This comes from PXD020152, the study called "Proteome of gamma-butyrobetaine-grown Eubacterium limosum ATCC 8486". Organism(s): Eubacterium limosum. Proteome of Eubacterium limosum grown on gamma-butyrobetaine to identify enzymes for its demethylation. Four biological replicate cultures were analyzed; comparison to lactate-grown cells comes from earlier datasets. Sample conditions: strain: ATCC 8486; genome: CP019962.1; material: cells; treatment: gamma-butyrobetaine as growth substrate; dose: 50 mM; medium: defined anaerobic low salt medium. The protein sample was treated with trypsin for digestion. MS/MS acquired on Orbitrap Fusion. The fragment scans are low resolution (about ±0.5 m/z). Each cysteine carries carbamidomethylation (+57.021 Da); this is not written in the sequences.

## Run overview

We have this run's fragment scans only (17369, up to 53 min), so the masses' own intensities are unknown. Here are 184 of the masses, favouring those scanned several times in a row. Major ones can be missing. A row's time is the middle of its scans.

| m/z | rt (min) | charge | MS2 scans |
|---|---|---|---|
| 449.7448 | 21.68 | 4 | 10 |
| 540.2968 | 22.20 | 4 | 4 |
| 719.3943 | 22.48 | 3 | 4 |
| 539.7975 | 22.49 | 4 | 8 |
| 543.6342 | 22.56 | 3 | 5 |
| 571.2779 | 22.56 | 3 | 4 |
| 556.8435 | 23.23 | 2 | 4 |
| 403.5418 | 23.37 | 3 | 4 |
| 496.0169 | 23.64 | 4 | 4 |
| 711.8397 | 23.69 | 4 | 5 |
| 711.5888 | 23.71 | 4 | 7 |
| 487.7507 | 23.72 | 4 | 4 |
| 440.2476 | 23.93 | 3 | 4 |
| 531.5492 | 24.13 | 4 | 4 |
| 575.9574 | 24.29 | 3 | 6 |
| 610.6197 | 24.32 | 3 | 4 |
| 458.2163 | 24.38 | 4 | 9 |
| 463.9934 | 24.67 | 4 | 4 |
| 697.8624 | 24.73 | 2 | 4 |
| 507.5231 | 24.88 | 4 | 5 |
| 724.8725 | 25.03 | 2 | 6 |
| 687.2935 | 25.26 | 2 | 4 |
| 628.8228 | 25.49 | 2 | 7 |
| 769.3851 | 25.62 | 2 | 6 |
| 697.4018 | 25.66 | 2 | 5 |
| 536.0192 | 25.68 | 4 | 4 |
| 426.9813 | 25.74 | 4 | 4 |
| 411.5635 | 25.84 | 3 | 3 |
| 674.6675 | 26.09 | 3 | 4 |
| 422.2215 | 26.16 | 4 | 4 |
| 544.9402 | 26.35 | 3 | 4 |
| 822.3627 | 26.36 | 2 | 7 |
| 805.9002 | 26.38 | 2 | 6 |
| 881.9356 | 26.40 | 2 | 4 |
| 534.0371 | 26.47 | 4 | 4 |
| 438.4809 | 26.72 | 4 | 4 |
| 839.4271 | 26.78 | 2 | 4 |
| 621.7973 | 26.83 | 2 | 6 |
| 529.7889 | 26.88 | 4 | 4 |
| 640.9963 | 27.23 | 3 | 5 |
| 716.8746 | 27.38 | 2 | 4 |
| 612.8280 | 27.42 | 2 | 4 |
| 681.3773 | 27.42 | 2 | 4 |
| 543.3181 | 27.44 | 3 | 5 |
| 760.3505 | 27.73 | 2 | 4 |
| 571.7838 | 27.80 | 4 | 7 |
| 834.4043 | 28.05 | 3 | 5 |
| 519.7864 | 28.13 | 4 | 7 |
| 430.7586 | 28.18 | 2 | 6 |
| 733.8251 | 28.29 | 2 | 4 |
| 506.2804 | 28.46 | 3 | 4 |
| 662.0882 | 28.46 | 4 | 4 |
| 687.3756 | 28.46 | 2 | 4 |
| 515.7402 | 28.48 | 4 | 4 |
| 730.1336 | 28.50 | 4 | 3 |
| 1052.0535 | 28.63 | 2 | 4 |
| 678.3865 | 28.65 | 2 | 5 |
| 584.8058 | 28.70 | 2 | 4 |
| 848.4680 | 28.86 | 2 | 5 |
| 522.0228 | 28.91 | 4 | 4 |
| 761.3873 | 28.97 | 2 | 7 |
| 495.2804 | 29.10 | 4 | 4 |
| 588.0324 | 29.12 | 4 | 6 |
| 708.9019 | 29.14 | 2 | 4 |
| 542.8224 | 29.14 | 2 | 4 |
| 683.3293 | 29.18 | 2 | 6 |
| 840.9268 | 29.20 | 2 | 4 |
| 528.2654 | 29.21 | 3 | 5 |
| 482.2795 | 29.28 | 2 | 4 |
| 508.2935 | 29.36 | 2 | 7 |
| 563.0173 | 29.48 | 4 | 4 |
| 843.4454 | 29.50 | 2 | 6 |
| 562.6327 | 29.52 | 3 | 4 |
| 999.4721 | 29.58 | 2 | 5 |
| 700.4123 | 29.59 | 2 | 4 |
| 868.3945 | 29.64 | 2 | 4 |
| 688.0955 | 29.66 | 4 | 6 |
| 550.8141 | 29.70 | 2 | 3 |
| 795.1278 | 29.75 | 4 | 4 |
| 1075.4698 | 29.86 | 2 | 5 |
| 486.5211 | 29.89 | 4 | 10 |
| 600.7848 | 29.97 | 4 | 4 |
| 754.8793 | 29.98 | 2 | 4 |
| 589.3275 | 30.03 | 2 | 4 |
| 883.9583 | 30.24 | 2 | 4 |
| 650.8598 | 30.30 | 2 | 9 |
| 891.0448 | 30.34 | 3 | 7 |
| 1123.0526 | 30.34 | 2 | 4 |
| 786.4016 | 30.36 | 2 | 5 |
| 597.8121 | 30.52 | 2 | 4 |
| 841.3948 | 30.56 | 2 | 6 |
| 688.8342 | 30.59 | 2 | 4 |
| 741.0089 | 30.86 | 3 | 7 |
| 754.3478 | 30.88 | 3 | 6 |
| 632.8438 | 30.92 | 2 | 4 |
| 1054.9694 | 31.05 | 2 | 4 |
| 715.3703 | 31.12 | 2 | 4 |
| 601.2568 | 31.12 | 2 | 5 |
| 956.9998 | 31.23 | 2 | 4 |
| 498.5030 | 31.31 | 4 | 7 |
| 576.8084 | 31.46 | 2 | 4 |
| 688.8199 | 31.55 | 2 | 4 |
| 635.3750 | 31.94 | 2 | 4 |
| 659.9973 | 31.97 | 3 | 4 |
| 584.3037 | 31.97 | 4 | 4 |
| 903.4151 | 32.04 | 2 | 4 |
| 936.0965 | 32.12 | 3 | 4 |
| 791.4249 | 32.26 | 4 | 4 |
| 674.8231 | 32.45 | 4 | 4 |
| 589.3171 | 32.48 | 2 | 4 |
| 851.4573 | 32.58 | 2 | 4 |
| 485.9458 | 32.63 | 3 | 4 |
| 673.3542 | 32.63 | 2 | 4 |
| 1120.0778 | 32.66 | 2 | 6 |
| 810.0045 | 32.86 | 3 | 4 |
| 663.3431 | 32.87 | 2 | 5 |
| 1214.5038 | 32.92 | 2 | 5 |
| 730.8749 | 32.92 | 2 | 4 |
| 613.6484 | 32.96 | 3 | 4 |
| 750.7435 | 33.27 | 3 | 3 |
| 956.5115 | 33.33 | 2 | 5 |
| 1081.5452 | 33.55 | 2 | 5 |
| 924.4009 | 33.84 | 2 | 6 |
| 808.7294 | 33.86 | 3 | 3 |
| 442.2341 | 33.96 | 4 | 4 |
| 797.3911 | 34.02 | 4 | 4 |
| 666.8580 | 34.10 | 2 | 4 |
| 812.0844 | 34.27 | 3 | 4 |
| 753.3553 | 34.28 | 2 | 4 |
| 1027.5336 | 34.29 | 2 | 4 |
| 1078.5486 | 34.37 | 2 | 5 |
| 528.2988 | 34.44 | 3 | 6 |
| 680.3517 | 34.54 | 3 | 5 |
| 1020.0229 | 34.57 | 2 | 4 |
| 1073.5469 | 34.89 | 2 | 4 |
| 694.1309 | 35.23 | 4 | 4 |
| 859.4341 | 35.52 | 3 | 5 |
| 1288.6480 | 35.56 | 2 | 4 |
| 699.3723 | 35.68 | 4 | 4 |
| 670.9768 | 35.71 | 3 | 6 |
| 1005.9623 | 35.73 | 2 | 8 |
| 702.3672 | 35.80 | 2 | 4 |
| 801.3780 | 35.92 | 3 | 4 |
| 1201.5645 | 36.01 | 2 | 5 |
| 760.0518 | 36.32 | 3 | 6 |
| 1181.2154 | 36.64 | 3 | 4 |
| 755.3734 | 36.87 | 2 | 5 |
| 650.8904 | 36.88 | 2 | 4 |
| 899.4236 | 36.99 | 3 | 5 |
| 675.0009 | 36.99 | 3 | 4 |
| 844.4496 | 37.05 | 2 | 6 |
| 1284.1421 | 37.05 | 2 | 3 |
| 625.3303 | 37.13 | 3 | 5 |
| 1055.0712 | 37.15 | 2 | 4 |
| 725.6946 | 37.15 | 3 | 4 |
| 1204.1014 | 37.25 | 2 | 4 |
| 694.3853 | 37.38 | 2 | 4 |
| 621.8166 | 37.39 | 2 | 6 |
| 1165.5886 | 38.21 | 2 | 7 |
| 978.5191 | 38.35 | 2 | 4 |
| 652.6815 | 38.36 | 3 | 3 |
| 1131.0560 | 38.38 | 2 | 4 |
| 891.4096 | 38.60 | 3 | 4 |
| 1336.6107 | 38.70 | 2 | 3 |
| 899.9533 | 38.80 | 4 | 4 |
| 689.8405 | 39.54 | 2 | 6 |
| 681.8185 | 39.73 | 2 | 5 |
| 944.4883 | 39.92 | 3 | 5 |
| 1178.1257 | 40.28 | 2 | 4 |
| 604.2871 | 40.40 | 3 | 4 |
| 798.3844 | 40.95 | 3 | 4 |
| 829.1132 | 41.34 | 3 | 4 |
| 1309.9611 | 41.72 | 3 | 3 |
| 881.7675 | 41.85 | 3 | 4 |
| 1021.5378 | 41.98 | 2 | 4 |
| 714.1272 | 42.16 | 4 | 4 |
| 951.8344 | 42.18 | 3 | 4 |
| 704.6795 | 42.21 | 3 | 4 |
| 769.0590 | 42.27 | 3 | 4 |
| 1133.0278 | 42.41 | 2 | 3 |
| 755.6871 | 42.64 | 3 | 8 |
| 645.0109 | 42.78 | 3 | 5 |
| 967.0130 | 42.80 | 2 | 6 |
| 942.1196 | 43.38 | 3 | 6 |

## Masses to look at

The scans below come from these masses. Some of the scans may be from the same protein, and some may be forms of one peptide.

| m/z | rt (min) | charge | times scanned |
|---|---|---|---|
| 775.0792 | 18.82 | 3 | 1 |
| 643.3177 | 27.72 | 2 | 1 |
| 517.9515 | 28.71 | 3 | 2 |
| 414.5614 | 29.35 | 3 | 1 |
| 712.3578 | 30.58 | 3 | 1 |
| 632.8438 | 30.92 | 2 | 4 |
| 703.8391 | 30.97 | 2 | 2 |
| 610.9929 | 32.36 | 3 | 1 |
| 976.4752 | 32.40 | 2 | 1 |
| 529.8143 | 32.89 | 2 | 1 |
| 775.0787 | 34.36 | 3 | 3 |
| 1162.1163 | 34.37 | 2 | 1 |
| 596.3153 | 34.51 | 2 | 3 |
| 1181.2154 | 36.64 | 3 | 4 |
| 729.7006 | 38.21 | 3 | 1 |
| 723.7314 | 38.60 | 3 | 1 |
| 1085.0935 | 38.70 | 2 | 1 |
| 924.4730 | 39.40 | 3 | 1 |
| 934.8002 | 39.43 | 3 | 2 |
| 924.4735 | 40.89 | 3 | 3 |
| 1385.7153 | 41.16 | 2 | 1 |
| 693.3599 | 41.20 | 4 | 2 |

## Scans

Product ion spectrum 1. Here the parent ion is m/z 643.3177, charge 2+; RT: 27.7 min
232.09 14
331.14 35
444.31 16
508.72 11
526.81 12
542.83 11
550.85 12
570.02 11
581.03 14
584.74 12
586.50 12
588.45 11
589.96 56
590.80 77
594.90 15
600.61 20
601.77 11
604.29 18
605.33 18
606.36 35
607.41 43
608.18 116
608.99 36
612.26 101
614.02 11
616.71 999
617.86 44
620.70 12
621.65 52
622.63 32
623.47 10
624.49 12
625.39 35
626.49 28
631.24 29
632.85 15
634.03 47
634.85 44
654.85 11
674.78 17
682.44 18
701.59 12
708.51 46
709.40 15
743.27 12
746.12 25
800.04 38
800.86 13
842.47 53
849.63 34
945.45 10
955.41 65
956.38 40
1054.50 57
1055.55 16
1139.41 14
Peptide candidates:
- ACVICTGTYLK (99%)
Fragment assignments:
b3: 331.14
y10^2+: 608.18
y7: 842.47
y8: 955.41
y8 isotope: 956.38
y9: 1054.50
y9 isotope: 1055.55

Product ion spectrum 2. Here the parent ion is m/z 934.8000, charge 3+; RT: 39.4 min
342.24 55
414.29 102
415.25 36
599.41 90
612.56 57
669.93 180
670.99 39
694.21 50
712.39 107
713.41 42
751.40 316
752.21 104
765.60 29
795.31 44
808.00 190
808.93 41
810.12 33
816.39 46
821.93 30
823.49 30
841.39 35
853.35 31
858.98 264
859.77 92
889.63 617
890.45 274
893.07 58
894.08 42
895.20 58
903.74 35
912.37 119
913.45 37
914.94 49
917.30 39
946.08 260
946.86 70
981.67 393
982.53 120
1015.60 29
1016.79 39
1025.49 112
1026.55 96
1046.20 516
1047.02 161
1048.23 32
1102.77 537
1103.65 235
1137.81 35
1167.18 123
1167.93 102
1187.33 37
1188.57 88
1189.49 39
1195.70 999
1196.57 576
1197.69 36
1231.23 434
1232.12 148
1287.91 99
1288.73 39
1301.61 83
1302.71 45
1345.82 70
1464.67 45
Peptide candidates:
- LDLAGELEAIYLYDAHAQATDDPVAK (99%)
Fragment assignments:
b3: 342.24
y4: 414.29
y4 isotope: 415.25
b6: 599.41
y13^2+: 669.93
b7: 712.39
b7 isotope: 713.41
y14^2+: 751.40
y15^2+: 808.00
y8: 816.39
b8-H2O: 823.49
b8: 841.39
y24^3+: 858.98
y16^2+: 889.63
b9: 912.37
b9 isotope: 913.45
y17^2+: 946.08
y18^2+: 981.67
y10: 1015.60
b10: 1025.49
y19^2+: 1046.20
y20^2+: 1102.77
b21^2+: 1137.81
y21^2+: 1167.18
b11: 1188.57
b11 isotope: 1189.49
y22^2+: 1195.70
y23^2+: 1231.23
y24^2+: 1287.91
b12: 1301.61
b12 isotope: 1302.71
b13: 1464.67

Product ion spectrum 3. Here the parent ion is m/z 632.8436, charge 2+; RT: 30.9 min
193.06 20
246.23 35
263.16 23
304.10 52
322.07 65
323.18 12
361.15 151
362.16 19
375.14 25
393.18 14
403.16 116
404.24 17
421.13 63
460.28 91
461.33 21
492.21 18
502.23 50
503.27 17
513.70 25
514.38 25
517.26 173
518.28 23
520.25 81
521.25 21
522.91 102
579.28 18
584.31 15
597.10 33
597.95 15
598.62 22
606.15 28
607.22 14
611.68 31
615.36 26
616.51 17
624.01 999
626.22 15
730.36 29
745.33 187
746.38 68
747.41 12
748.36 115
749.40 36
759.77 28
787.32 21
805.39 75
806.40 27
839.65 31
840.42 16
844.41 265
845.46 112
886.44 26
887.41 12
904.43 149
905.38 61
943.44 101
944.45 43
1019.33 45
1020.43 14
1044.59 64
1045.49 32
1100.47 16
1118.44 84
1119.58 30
Peptide candidates:
- GYTVVDLGVDVK (99%)
Fragment assignments:
a2: 193.06
y2: 246.23
b3-H2O: 304.10
b3: 322.07
y3: 361.15
y3 isotope: 362.16
b4-H2O: 403.16
b4-H2O isotope: 404.24
b4: 421.13
y4: 460.28
y4 isotope: 461.33
b5-H2O: 502.23
b5-H2O isotope: 503.27
y5: 517.26
y5 isotope: 518.28
b5: 520.25
b5 isotope: 521.25
y10^2+: 522.91
parent-H2O^2+: 624.01
b7-H2O: 730.36
y7: 745.33
y7 isotope: 746.38
b7: 748.36
b7 isotope: 749.40
b8-H2O: 787.32
b8: 805.39
b8 isotope: 806.40
y8: 844.41
y8 isotope: 845.46
b9-H2O: 886.44
b9: 904.43
b9 isotope: 905.38
y9: 943.44
y9 isotope: 944.45
b10: 1019.33
b10 isotope: 1020.43
y10: 1044.59
y10 isotope: 1045.49
b11-H2O: 1100.47
b11: 1118.44
b11 isotope: 1119.58

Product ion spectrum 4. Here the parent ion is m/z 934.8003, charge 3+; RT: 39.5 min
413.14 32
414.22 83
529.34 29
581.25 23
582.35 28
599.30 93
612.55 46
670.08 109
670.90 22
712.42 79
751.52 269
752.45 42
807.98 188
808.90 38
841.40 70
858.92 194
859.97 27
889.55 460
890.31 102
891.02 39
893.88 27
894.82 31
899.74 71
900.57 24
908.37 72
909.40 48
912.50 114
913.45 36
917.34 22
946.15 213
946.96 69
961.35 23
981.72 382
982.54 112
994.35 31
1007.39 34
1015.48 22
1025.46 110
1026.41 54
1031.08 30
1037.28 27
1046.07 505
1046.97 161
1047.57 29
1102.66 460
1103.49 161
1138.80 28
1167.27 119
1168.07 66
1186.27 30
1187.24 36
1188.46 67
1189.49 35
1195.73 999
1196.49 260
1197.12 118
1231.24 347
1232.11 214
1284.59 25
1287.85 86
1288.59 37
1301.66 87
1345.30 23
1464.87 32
The same precursor as scan 2 and at about the same time. Shared peaks include scan 2's y18^2+, y19^2+, y20^2+, y21^2+, y22^2+, y23^2+, y24^2+ and y24^3+.
Peptide candidates:
- LDLAGELEAIYLYDAHAQATDDPVAK (99%)
Fragment assignments:
b4: 413.14
y4: 414.22
y5: 529.34
b6-H2O: 581.25
b6: 599.30
y13^2+: 670.08
b7: 712.42
y14^2+: 751.52
y15^2+: 807.98
b8: 841.40
y24^3+: 858.92
y16^2+: 889.55
b9: 912.50
b9 isotope: 913.45
y17^2+: 946.15
y18^2+: 981.72
y10: 1015.48
b10: 1025.46
b10 isotope: 1026.41
y19^2+: 1046.07
y20^2+: 1102.66
y21^2+: 1167.27
b11: 1188.46
b11 isotope: 1189.49
y22^2+: 1195.73
y23^2+: 1231.24
y24^2+: 1287.85
b12: 1301.66
y25^2+: 1345.30
b13: 1464.87

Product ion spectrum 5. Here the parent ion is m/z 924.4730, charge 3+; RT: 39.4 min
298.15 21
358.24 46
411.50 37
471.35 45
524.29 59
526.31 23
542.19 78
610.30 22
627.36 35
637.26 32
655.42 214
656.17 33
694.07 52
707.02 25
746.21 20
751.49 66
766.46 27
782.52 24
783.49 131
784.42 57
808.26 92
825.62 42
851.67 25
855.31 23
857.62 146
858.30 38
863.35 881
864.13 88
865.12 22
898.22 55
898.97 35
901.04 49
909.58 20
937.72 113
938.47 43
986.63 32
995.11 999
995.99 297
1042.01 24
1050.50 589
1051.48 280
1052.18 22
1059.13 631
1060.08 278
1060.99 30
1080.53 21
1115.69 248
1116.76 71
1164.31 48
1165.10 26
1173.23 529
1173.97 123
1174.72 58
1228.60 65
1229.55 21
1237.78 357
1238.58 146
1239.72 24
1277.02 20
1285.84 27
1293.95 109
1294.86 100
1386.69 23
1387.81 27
Peptide candidates:
- AILEDIQN(+0.98)CVLDGELDEIKDLVQK (85%)
Fragment assignments:
b3: 298.15
b5-H2O: 524.29
b5: 542.19
b6: 655.42
y13^2+: 751.49
b7-NH3: 766.46
b7: 783.49
b7 isotope: 784.42
y14^2+: 808.26
y15^2+: 857.62
y22^3+: 863.35
y16^2+: 937.72
y17^2+: 995.11
y18^2+: 1059.13
y19^2+: 1115.69
y20^2+: 1173.23
y21^2+: 1237.78
y22^2+: 1293.95
y12: 1386.69

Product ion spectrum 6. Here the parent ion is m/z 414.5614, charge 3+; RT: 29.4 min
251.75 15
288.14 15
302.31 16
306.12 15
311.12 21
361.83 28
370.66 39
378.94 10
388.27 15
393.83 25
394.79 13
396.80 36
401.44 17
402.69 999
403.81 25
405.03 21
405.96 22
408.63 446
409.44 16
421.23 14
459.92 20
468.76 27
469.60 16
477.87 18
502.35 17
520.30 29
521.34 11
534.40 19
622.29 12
Peptide candidates:
- AHMGELTTLLR (99%)
Fragment assignments:
b6-H2O^2+: 311.12
b7-H2O^2+: 361.83
b7^2+: 370.66
parent-H2O^3+: 408.63
b9-H2O^2+: 468.76

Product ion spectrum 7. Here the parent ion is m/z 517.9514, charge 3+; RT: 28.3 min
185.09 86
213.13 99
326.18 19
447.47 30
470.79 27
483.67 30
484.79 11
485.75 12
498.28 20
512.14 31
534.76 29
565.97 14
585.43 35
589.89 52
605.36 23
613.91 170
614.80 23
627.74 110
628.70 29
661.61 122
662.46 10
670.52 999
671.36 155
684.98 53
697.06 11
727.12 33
Peptide candidates:
- VIIGTVN(+0.98)GDLHDIGK (65%)
Fragment assignments:
a2: 185.09
b2: 213.13
b3: 326.18
y13^3+: 447.47
parent-H2O^3+: 512.14
y10^2+: 534.76
y11^2+: 585.43
y12^2+: 613.91
y13-H2O^2+: 661.61
y13^2+: 670.52
y14^2+: 727.12

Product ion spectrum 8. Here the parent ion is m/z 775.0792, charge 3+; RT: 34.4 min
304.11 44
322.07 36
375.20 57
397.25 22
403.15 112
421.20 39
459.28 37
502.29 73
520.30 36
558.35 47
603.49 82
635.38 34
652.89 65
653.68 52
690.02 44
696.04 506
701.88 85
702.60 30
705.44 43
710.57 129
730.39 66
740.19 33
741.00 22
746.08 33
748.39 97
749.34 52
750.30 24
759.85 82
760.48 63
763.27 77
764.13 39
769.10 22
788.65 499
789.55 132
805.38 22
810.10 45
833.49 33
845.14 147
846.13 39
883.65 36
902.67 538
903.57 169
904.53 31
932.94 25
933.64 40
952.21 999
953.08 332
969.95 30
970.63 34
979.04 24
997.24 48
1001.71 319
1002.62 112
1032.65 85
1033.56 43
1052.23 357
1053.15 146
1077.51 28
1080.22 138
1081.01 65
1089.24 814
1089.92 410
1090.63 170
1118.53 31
Against scan 3, the neutral mass is about 1058.54 Da heavier. Shared peaks include scan 3's b3, b4, b5, b7, b8 and b11. Moved by the same mass, divided by the ion's charge: that scan's y10^2+ to 1052.23 (y19^2+ here).
Peptide candidates:
- GYTVVDLGVDVKEDQFVQAIK (99%)
Fragment assignments:
b3-H2O: 304.11
b3: 322.07
b4-H2O or b8^2+: 403.15
b4: 421.20
y4: 459.28
b5-H2O: 502.29
b5: 520.30
y5: 558.35
y10^2+: 603.49
b6: 635.38
y11^2+: 652.89
y6: 705.44
y12^2+: 710.57
b7-H2O: 730.39
b14^2+: 746.08
b7: 748.39
b7 isotope: 749.34
y13^2+: 759.85
y14^2+: 788.65
b8: 805.38
b15^2+: 810.10
y7: 833.49
y15^2+: 845.14
b16^2+: 883.65
y16^2+: 902.67
b17^2+: 932.94
y17^2+: 952.21
b18^2+: 997.24
y18^2+: 1001.71
b19^2+: 1032.65
y19^2+: 1052.23
y9: 1077.51
b20-H2O^2+: 1080.22
b20^2+: 1089.24
b11: 1118.53

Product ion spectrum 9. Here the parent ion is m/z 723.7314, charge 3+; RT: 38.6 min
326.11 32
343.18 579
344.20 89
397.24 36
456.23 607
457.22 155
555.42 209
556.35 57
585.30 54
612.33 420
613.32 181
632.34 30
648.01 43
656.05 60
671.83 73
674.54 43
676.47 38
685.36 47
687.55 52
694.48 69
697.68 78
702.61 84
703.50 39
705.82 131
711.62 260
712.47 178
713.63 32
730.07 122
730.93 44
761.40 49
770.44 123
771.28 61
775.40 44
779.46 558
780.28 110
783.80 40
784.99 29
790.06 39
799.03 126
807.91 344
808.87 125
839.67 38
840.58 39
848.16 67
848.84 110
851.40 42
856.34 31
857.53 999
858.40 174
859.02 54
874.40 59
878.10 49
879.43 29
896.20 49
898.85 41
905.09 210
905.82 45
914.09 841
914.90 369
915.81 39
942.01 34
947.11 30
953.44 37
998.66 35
Peptide candidates:
- ELTASTATVELAAEAVGVIPAR (99%)
Fragment assignments:
y3: 343.18
b4-H2O: 397.24
y4: 456.23
y4 isotope: 457.22
y5: 555.42
y5 isotope: 556.35
y6: 612.33
y6 isotope: 613.32
y7: 711.62
b15^2+: 730.07
b16-H2O^2+: 770.44
b8: 775.40
b16^2+: 779.46
b17-H2O^2+: 799.03
b17^2+: 807.91
b18^2+: 857.53
b9: 874.40
y18^2+: 878.10

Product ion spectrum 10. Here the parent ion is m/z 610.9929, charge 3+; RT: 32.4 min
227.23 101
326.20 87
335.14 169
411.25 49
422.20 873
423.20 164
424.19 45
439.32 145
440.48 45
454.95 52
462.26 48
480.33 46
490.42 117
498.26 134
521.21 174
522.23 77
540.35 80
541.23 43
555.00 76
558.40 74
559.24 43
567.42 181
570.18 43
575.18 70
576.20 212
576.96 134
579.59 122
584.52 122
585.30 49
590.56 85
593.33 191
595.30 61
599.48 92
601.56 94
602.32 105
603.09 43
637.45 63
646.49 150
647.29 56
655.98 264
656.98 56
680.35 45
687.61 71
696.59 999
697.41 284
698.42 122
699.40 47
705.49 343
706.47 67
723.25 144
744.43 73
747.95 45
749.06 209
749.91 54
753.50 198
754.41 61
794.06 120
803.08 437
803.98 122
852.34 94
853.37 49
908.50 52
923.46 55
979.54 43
Peptide candidates:
- ILVITASPLAEDSVSCR (99%)
Fragment assignments:
b2: 227.23
b3: 326.20
y2: 335.14
y3: 422.20
y3 isotope: 423.20
b4: 439.32
b4 isotope: 440.48
b9^2+: 454.95
y8^2+: 462.26
b10^2+: 490.42
y4: 521.21
y4 isotope: 522.23
b5: 540.35
b11^2+: 555.00
y10^2+: 567.42
b6-H2O: 593.33
y12^2+: 646.49
b13^2+: 655.98
b7-H2O: 680.35
b14-H2O^2+ or y13^2+: 696.59
b14^2+: 705.49
y6: 723.25
b15^2+: 749.06
y14^2+: 753.50
y15-H2O^2+: 794.06
y15^2+: 803.08
y7: 852.34
y7 isotope: 853.37
b9: 908.50
y8: 923.46
b10: 979.54

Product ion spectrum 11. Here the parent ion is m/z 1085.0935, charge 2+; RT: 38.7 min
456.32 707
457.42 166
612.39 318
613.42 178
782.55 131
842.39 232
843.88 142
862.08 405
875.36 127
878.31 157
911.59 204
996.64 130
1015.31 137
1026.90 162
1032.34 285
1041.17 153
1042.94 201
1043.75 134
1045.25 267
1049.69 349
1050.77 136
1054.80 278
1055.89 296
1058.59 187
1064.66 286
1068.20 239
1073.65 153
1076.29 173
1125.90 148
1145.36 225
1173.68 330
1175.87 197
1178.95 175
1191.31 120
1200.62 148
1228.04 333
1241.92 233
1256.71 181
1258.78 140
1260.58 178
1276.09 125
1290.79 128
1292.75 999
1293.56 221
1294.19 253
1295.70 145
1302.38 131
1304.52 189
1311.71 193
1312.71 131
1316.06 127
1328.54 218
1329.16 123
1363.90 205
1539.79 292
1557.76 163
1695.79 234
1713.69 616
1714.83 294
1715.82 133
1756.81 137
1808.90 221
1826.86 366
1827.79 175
Peptide candidates:
- ELTASTATVELAAEAVGVIPAR (90%)
Fragment assignments:
y4: 456.32
y4 isotope: 457.42
y6: 612.39
y8: 782.55
y9: 911.59
parent-H2O^2+: 1076.29
b13: 1258.78
y13: 1295.70
b16-H2O: 1539.79
b16: 1557.76
b18-H2O: 1695.79
b18: 1713.69
b18 isotope: 1714.83
b19-H2O or y19-NH3: 1808.90
b19: 1826.86
b19 isotope: 1827.79

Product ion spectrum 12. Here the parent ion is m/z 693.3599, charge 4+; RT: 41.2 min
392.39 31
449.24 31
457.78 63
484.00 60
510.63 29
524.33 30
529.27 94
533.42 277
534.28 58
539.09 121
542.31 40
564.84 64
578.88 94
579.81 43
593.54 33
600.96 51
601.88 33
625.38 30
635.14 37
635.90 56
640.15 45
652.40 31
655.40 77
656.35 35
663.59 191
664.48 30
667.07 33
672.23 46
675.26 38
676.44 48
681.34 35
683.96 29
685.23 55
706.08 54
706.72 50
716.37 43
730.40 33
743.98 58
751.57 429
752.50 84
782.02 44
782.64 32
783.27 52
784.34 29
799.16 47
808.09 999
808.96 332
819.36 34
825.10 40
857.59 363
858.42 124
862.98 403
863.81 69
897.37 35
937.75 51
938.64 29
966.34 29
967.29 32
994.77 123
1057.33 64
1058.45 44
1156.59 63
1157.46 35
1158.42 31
Compared with scan 5, this peptide measures about 0.99 Da lighter. Shared peaks include scan 5's b5, b6, y13^2+, y14^2+, y15^2+, y17^2+ and y22^3+.
Peptide candidates:
- AILEDIQNCVLDGELDEIKDLVQK (99%)
Fragment assignments:
b5-H2O: 524.33
b9^2+: 529.27
y14-H2O^3+ or y14-NH3^3+: 533.42
y14^3+: 539.09
b5: 542.31
b10^2+: 578.88
b6: 655.40
b6 isotope: 656.35
y17^3+: 663.59
y6: 730.40
y13^2+: 751.57
y14^2+: 808.09
y15^2+: 857.59
y22^3+: 862.98
b8: 897.37
y17^2+: 994.77
b10: 1156.59
b10 isotope: 1157.46

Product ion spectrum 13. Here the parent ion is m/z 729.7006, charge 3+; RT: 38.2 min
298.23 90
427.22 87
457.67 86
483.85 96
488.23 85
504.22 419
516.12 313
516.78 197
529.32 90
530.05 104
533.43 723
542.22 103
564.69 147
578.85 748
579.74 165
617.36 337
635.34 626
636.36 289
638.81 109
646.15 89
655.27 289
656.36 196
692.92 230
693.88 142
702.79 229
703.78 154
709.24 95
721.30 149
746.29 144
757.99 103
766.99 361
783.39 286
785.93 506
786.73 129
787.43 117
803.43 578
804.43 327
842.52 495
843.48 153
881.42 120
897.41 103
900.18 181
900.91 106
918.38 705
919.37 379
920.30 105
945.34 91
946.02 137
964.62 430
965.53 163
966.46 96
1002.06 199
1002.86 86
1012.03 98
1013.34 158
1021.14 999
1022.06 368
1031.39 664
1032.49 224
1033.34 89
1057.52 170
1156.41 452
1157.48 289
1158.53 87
Against scan 12, the neutral mass is about 583.33 Da lighter. The peaks in common include that scan's b5, b6, b8, b9^2+, b10 and b10^2+. Shifted by that mass, divided by the ion's charge: scan 12's y14^2+ to 516.12 (y9^2+ here), y17^2+ to 702.79 (y12^2+ here).
Peptide candidates:
- AILEDIQNCVLDGELDEIK (99%)
Fragment assignments:
b3: 298.23
b4: 427.22
y4: 504.22
y9^2+: 516.12
b9^2+: 529.32
b5: 542.22
b10^2+: 578.85
y5: 617.36
b11^2+: 635.34
y11^2+: 646.15
b6: 655.27
b12^2+: 692.92
y12^2+: 702.79
b13^2+: 721.30
y6: 746.29
y13^2+: 766.99
b7: 783.39
b14^2+: 785.93
y7: 803.43
y7 isotope: 804.43
b15^2+: 842.52
y15^2+: 881.42
b8: 897.41
b16^2+: 900.18
y8: 918.38
y8 isotope: 919.37
y16^2+: 945.34
b17^2+: 964.62
y17^2+: 1002.06
b18-H2O^2+: 1012.03
b18^2+: 1021.14
y9: 1031.39
y9 isotope: 1032.49
b9: 1057.52
b10: 1156.41
b10 isotope: 1157.48

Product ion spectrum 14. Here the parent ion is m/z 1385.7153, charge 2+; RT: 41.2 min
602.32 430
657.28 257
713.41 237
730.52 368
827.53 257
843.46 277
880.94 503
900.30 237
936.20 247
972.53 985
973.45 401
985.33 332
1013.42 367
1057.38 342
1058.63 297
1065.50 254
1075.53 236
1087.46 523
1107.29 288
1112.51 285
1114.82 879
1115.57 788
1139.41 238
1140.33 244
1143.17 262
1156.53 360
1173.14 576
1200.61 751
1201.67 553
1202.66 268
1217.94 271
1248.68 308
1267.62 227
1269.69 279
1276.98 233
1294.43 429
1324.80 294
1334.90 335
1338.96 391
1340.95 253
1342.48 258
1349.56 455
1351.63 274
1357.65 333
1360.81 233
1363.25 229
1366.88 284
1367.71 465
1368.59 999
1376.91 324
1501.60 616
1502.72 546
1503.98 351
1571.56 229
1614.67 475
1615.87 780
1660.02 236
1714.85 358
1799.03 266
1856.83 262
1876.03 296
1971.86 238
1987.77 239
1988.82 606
Relative to scan 13, this peptide measures about 583.34 Da heavier. Recurring here: that scan's b9 and b10. Moved by the same mass: scan 13's y4 to 1087.46 (y9 here), y5 to 1200.61 (y10 here), y8 to 1501.60 (y13 here), y9 to 1614.67 (y14 here).
Peptide candidates:
- AILEDIQNCVLDGELDEIKDLVQK (99%)
Fragment assignments:
y5: 602.32
y6-NH3: 713.41
y6: 730.52
y7: 843.46
y8: 972.53
y8 isotope: 973.45
b9: 1057.38
y9: 1087.46
b10-NH3: 1139.41
b10: 1156.53
y10: 1200.61
y10 isotope: 1201.67
b22^2+: 1248.68
b11: 1269.69
parent-H2O^2+: 1376.91
y13: 1501.60
y13 isotope: 1502.72
y14: 1614.67
b16: 1799.03
y16-NH3: 1856.83
y17: 1987.77

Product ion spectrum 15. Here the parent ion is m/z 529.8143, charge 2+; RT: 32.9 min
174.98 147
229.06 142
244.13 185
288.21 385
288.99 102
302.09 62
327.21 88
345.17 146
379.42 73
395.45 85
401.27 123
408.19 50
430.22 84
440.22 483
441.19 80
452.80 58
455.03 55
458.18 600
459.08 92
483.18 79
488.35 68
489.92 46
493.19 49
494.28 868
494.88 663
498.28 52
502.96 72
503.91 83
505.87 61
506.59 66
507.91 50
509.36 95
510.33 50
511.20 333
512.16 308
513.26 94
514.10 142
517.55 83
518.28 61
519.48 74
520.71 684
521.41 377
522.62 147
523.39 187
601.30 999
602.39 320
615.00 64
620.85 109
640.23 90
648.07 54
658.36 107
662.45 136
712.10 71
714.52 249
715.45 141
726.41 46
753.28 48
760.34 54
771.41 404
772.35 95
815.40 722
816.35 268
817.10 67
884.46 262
Peptide candidates:
- SGVTLAELIR (99%)
Fragment assignments:
y1: 174.98
b3: 244.13
y2: 288.21
b4-H2O: 327.21
b4: 345.17
y3: 401.27
y7^2+: 408.19
a5: 430.22
b5-H2O: 440.22
b5-H2O isotope: 441.19
b5: 458.18
b5 isotope: 459.08
parent-H2O^2+: 520.71
y5: 601.30
y5 isotope: 602.39
b7-H2O: 640.23
b7: 658.36
y6: 714.52
y6 isotope: 715.45
b8-H2O: 753.28
b8: 771.41
b8 isotope: 772.35
y7: 815.40
y7 isotope: 816.35
b9: 884.46

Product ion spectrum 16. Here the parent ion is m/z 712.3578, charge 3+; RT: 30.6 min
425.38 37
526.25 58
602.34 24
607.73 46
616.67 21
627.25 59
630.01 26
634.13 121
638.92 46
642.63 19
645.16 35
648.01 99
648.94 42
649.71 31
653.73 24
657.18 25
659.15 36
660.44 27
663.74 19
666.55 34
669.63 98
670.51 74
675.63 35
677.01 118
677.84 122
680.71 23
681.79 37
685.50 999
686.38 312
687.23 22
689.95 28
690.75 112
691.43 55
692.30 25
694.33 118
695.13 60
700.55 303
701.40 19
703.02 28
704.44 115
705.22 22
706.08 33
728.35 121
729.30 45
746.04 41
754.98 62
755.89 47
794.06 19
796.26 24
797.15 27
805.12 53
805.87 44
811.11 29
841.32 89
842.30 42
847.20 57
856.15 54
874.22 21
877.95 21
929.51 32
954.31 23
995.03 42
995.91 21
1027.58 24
Peptide candidates:
- EHKPDIVGMSSLLTTTM(+15.99)MK (70%)
- EHKPDIVGMSSLLTTTMM(+15.99)K (30%)
Fragment assignments, assuming the first:
y4: 526.25
y5: 627.25
b12^2+: 648.01
y18^3+: 669.63
b13^2+: 704.44
y6: 728.35
y6 isotope: 729.30
y7: 841.32
y7 isotope: 842.30

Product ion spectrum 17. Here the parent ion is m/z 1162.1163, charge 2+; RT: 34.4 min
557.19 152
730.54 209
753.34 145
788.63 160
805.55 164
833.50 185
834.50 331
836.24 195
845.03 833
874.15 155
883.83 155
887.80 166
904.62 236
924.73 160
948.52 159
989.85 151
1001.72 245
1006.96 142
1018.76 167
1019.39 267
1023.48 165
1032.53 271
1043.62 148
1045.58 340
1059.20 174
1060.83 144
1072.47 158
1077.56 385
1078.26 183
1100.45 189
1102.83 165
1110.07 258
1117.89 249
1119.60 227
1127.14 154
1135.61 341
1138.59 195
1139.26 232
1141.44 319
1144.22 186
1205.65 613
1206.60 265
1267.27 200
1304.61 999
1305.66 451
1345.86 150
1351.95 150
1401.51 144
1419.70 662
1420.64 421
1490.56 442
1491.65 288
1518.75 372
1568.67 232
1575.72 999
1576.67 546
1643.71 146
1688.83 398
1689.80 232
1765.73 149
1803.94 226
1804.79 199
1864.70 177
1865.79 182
The same neutral mass as scan 8, in a different charge state and at about the same time. The peaks in common include scan 8's b19^2+, y7, y9, y14^2+, y15^2+ and y18^2+.
Peptide candidates:
- GYTVVDLGVDVKEDQFVQAIK (99%)
Fragment assignments:
y14^2+: 788.63
y7: 833.50
y15^2+: 845.03
y8: 948.52
y18^2+: 1001.72
b10: 1019.39
b19^2+: 1032.53
y9: 1077.56
b11-H2O: 1100.45
y10: 1205.65
y10 isotope: 1206.60
y11: 1304.61
y11 isotope: 1305.66
y12: 1419.70
y12 isotope: 1420.64
b14: 1490.56
b14 isotope: 1491.65
y13: 1518.75
y14: 1575.72
y14 isotope: 1576.67
y15: 1688.83
y15 isotope: 1689.80
b16: 1765.73
y16: 1803.94
y16 isotope: 1804.79

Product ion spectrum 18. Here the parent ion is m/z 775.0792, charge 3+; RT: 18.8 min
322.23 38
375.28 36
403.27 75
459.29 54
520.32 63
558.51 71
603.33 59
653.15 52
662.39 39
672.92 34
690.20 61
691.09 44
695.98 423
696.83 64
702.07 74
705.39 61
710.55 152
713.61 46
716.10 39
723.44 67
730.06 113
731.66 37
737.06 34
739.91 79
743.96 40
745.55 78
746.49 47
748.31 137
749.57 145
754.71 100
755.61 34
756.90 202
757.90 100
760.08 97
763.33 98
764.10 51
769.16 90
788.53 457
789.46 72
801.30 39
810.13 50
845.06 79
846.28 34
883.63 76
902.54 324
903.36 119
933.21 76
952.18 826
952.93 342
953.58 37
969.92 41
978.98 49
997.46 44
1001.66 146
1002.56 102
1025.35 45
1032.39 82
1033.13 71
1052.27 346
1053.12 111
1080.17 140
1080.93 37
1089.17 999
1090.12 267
The same precursor as scan 8, but 16 min earlier. Recurring here: that scan's y12^2+, y13^2+, y14^2+, y15^2+, y16^2+, y17^2+, y18^2+ and y19^2+.
Peptide candidates:
- GYTVVDLGVDVKEDQFVQAIK (99%)
Fragment assignments:
b3: 322.23
y4: 459.29
b5: 520.32
y10^2+: 603.33
y6: 705.39
y12^2+: 710.55
b7: 748.31
y13^2+: 760.08
parent-H2O^3+: 769.16
y14^2+: 788.53
b15^2+: 810.13
y15^2+: 845.06
b16^2+: 883.63
y16^2+: 902.54
b17^2+: 933.21
y17^2+: 952.18
y18^2+: 1001.66
b19^2+: 1032.39
y19^2+: 1052.27
b20-H2O^2+: 1080.17
b20^2+: 1089.17

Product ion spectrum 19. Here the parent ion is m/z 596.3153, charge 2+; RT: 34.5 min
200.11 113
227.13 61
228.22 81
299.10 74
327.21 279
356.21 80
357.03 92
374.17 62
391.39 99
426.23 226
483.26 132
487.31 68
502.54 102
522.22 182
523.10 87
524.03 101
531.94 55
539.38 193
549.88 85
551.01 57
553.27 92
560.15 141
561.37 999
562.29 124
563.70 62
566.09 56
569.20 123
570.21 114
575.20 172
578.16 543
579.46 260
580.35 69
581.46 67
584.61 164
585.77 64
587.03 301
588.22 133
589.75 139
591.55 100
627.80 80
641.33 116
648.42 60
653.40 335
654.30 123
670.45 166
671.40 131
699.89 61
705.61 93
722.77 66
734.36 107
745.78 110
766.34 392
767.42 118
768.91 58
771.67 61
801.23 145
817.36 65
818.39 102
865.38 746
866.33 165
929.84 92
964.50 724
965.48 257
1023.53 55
Peptide candidates:
- NLVVLMMESR (99%)
Fragment assignments:
a2: 200.11
b2: 228.22
a3: 299.10
b3: 327.21
y3-NH3: 374.17
b4: 426.23
y4: 522.22
b5: 539.38
parent-H2O^2+: 587.03
y5: 653.40
y5 isotope: 654.30
b6: 670.45
y6: 766.34
y6 isotope: 767.42
y7: 865.38
y7 isotope: 866.33
y8: 964.50
y8 isotope: 965.48

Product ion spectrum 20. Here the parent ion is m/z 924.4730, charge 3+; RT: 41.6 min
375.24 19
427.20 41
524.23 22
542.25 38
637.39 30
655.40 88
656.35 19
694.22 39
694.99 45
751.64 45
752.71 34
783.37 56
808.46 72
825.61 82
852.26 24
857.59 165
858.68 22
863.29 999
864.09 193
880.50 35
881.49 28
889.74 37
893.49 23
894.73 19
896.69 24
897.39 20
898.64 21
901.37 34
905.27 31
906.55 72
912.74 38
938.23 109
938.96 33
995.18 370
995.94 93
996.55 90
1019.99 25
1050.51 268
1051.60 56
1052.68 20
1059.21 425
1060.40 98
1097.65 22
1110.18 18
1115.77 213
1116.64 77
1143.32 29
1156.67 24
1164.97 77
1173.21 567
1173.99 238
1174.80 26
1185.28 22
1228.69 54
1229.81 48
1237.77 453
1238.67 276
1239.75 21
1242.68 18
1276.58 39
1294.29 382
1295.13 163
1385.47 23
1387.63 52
The same precursor as scan 5, but 2 min later. A modification may sit on another residue here, which would move the fragments between the two sites. Recurring here: that scan's y14^2+, y17^2+, y18^2+, y19^2+, y20^2+, y21^2+, y22^2+ and y22^3+.
Peptide candidates:
- AILEDIQNCVLDGELDEIKDLVQ(+0.98)K (85%)
Fragment assignments:
y3: 375.24
b4: 427.20
b5-H2O: 524.23
b5: 542.25
b6-H2O: 637.39
b6: 655.40
b6 isotope: 656.35
b7: 783.37
y14^2+: 808.46
y21^3+: 825.61
y22^3+: 863.29
b8-NH3: 880.50
b8: 897.39
y16^2+: 938.23
y17^2+: 995.18
y18-NH3^2+ or y18-H2O^2+: 1050.51
y18^2+: 1059.21
y19^2+: 1115.77
b10: 1156.67
y20^2+: 1173.21
y21^2+: 1237.77
y22^2+: 1294.29
y12: 1387.63

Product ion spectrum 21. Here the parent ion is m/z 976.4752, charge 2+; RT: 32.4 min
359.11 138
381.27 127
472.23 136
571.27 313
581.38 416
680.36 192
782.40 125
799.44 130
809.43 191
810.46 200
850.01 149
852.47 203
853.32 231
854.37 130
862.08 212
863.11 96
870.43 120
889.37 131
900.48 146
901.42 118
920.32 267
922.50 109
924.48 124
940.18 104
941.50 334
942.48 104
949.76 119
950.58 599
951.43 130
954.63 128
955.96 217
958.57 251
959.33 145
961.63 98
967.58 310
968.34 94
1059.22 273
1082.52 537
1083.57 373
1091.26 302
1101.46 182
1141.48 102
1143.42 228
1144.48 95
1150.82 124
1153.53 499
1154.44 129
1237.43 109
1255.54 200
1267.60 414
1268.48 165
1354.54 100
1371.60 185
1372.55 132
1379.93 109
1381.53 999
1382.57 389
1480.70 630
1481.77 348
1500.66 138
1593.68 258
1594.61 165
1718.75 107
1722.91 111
Peptide candidates:
- TQEIVNNACLEVEAFSK (99%)
Fragment assignments:
b3: 359.11
y3: 381.27
b4: 472.23
b5: 571.27
y5: 581.38
y6: 680.36
b7-NH3: 782.40
b7: 799.44
y7: 809.43
b8-H2O: 852.47
y15^2+: 862.08
b8: 870.43
y8: 922.50
parent-H2O^2+: 967.58
y9: 1082.52
y9 isotope: 1083.57
b10: 1143.42
b10 isotope: 1144.48
y10: 1153.53
y10 isotope: 1154.44
b11-NH3: 1255.54
y11: 1267.60
y11 isotope: 1268.48
b12-NH3: 1354.54
b12: 1371.60
b12 isotope: 1372.55
y12: 1381.53
y12 isotope: 1382.57
y13: 1480.70
y13 isotope: 1481.77
b13: 1500.66
y14: 1593.68
y14 isotope: 1594.61
b15: 1718.75
y15: 1722.91

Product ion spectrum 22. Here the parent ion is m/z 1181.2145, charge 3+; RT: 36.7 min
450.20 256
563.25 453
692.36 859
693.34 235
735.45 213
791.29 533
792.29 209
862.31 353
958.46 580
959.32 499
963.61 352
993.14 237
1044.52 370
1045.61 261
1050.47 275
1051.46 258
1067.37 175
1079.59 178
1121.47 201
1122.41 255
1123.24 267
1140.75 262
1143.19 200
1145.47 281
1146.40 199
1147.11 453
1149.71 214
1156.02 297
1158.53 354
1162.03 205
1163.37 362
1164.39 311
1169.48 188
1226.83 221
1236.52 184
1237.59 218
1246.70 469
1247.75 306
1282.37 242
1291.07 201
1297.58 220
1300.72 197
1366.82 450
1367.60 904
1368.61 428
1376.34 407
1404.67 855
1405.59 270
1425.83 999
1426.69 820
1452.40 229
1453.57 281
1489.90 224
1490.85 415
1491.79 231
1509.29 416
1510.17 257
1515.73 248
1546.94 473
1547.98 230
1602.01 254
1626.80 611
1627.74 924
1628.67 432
Peptide candidates:
- IIIGGAPISQEFADDVGADGYSEDASTAVELCDR (99%)
Fragment assignments:
y3: 450.20
y4: 563.25
y5: 692.36
y5 isotope: 693.34
b8: 735.45
y6: 791.29
y6 isotope: 792.29
y7: 862.31
y18^2+: 958.46
y8: 963.61
y9: 1050.47
b11: 1079.59
y10: 1121.47
y21^2+: 1123.24
y22^2+: 1158.53
b12: 1226.83
y11: 1236.52
b25-H2O^2+: 1237.59
b25^2+: 1246.70
b13: 1297.58
b28^2+: 1376.34
b29^2+: 1425.83
y13 or y27-NH3^2+: 1452.40
y28^2+: 1509.29
b31^2+: 1546.94
y31^2+: 1602.01
b16 or b32^2+: 1626.80

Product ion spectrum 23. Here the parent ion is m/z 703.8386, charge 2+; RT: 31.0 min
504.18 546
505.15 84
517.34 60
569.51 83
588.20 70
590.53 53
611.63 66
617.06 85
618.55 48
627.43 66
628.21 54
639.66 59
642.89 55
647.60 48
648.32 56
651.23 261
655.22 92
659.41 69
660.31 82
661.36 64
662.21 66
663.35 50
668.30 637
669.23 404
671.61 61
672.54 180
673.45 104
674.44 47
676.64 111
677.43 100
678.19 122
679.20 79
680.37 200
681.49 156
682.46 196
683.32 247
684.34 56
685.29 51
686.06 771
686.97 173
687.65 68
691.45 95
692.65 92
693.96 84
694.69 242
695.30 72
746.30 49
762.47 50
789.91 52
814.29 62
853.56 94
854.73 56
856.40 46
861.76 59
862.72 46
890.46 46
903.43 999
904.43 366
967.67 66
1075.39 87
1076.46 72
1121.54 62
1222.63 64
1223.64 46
Peptide candidates:
- PSFGDPFAANVER (99%)
Fragment assignments:
b5: 504.18
b5 isotope: 505.15
y4: 517.34
y5: 588.20
y12^2+: 655.22
y6: 659.41
parent-H2O^2+: 694.69
b9: 890.46
y8: 903.43
y8 isotope: 904.43
y10: 1075.39
y10 isotope: 1076.46
y11: 1222.63
y11 isotope: 1223.64

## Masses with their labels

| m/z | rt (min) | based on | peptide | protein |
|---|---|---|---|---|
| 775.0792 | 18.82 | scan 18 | GYTVVDLGVDVKEDQFVQAIK | Methyltransferase (A0AAC9QX04) |
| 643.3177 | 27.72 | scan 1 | ACVICTGTYLK | mnmG |
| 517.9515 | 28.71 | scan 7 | VIIGTVN(+0.98)GDLHDIGK (uncertain) | Methyltransferase (A0AAC9QX04), if the peptide is right |
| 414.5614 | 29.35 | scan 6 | AHMGELTTLLR | Demethoxyubiquinone hydroxylase family protein (A0A0U2MCG8) |
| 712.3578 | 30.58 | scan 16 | EHKPDIVGMSSLLTTTM(+15.99)MK (site uncertain) | Methyltransferase (A0AAC9QX04) |
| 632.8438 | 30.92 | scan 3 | GYTVVDLGVDVK | Methyltransferase (A0AAC9QX04) |
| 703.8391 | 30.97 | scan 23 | PSFGDPFAANVER | Demethoxyubiquinone hydroxylase family protein (A0A0U2MCG8) |
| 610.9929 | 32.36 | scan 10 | ILVITASPLAEDSVSCR | azoR |
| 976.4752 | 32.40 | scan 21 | TQEIVNNACLEVEAFSK | azoR |
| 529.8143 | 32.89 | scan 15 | SGVTLAELIR | mnmG |
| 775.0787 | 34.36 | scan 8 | GYTVVDLGVDVKEDQFVQAIK | Methyltransferase (A0AAC9QX04) |
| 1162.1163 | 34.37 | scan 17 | GYTVVDLGVDVKEDQFVQAIK | Methyltransferase (A0AAC9QX04) |
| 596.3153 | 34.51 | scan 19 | NLVVLMMESR | Methyltransferase (A0AAC9QX04) |
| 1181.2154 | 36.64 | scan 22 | IIIGGAPISQEFADDVGADGYSEDASTAVELCDR | Methyltransferase (A0AAC9QX04) |
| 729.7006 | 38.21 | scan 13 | AILEDIQNCVLDGELDEIK | Methyltransferase (A0AAC9QX04) |
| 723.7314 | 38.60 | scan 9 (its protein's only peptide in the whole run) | ELTASTATVELAAEAVGVIPAR | EBSC protein (A0AAC9QWH2) (rests on one peptide) |
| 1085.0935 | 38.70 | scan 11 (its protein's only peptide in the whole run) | ELTASTATVELAAEAVGVIPAR | EBSC protein (A0AAC9QWH2) (rests on one peptide) |
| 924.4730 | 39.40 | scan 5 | AILEDIQN(+0.98)CVLDGELDEIKDLVQK | Methyltransferase (A0AAC9QX04) |
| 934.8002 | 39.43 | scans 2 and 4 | LDLAGELEAIYLYDAHAQATDDPVAK | Demethoxyubiquinone hydroxylase family protein (A0A0U2MCG8) |
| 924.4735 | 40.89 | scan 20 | AILEDIQNCVLDGELDEIKDLVQ(+0.98)K | Methyltransferase (A0AAC9QX04) |
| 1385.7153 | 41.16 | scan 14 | AILEDIQNCVLDGELDEIKDLVQK | Methyltransferase (A0AAC9QX04) |
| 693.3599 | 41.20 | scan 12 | AILEDIQNCVLDGELDEIKDLVQK | Methyltransferase (A0AAC9QX04) |

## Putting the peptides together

- Scans 1 and 15: 2 peptides of tRNA uridine 5-carboxymethylaminomethyl modification enzyme MnmG (mnmG, A0AAC9QS12). These scans cover residues 151-161 and 505-514 of its 633 residues.
- Scans 2, 4, 6 and 23: 3 peptides of Demethoxyubiquinone hydroxylase family protein (B2M23_04900, A0A0U2MCG8). These scans cover residues 2-14, 27-52 and 64-74 of its 121 residues.
- Scans 3, 5, 8, 12, 13, 14, 16, 17, 18, 19, 20 and 22: 7 peptides of Methyltransferase (B2M23_16855, A0AAC9QX04). These scans cover residues 2-25, 106-155 and 174-207 of its 211 residues. Scan 7 may belong here too.
- Scans 10 and 21: 2 peptides of FMN dependent NADH:quinone oxidoreductase (azoR, A0AAC9QUK1). These scans cover residues 4-20 and 183-199 of its 201 residues.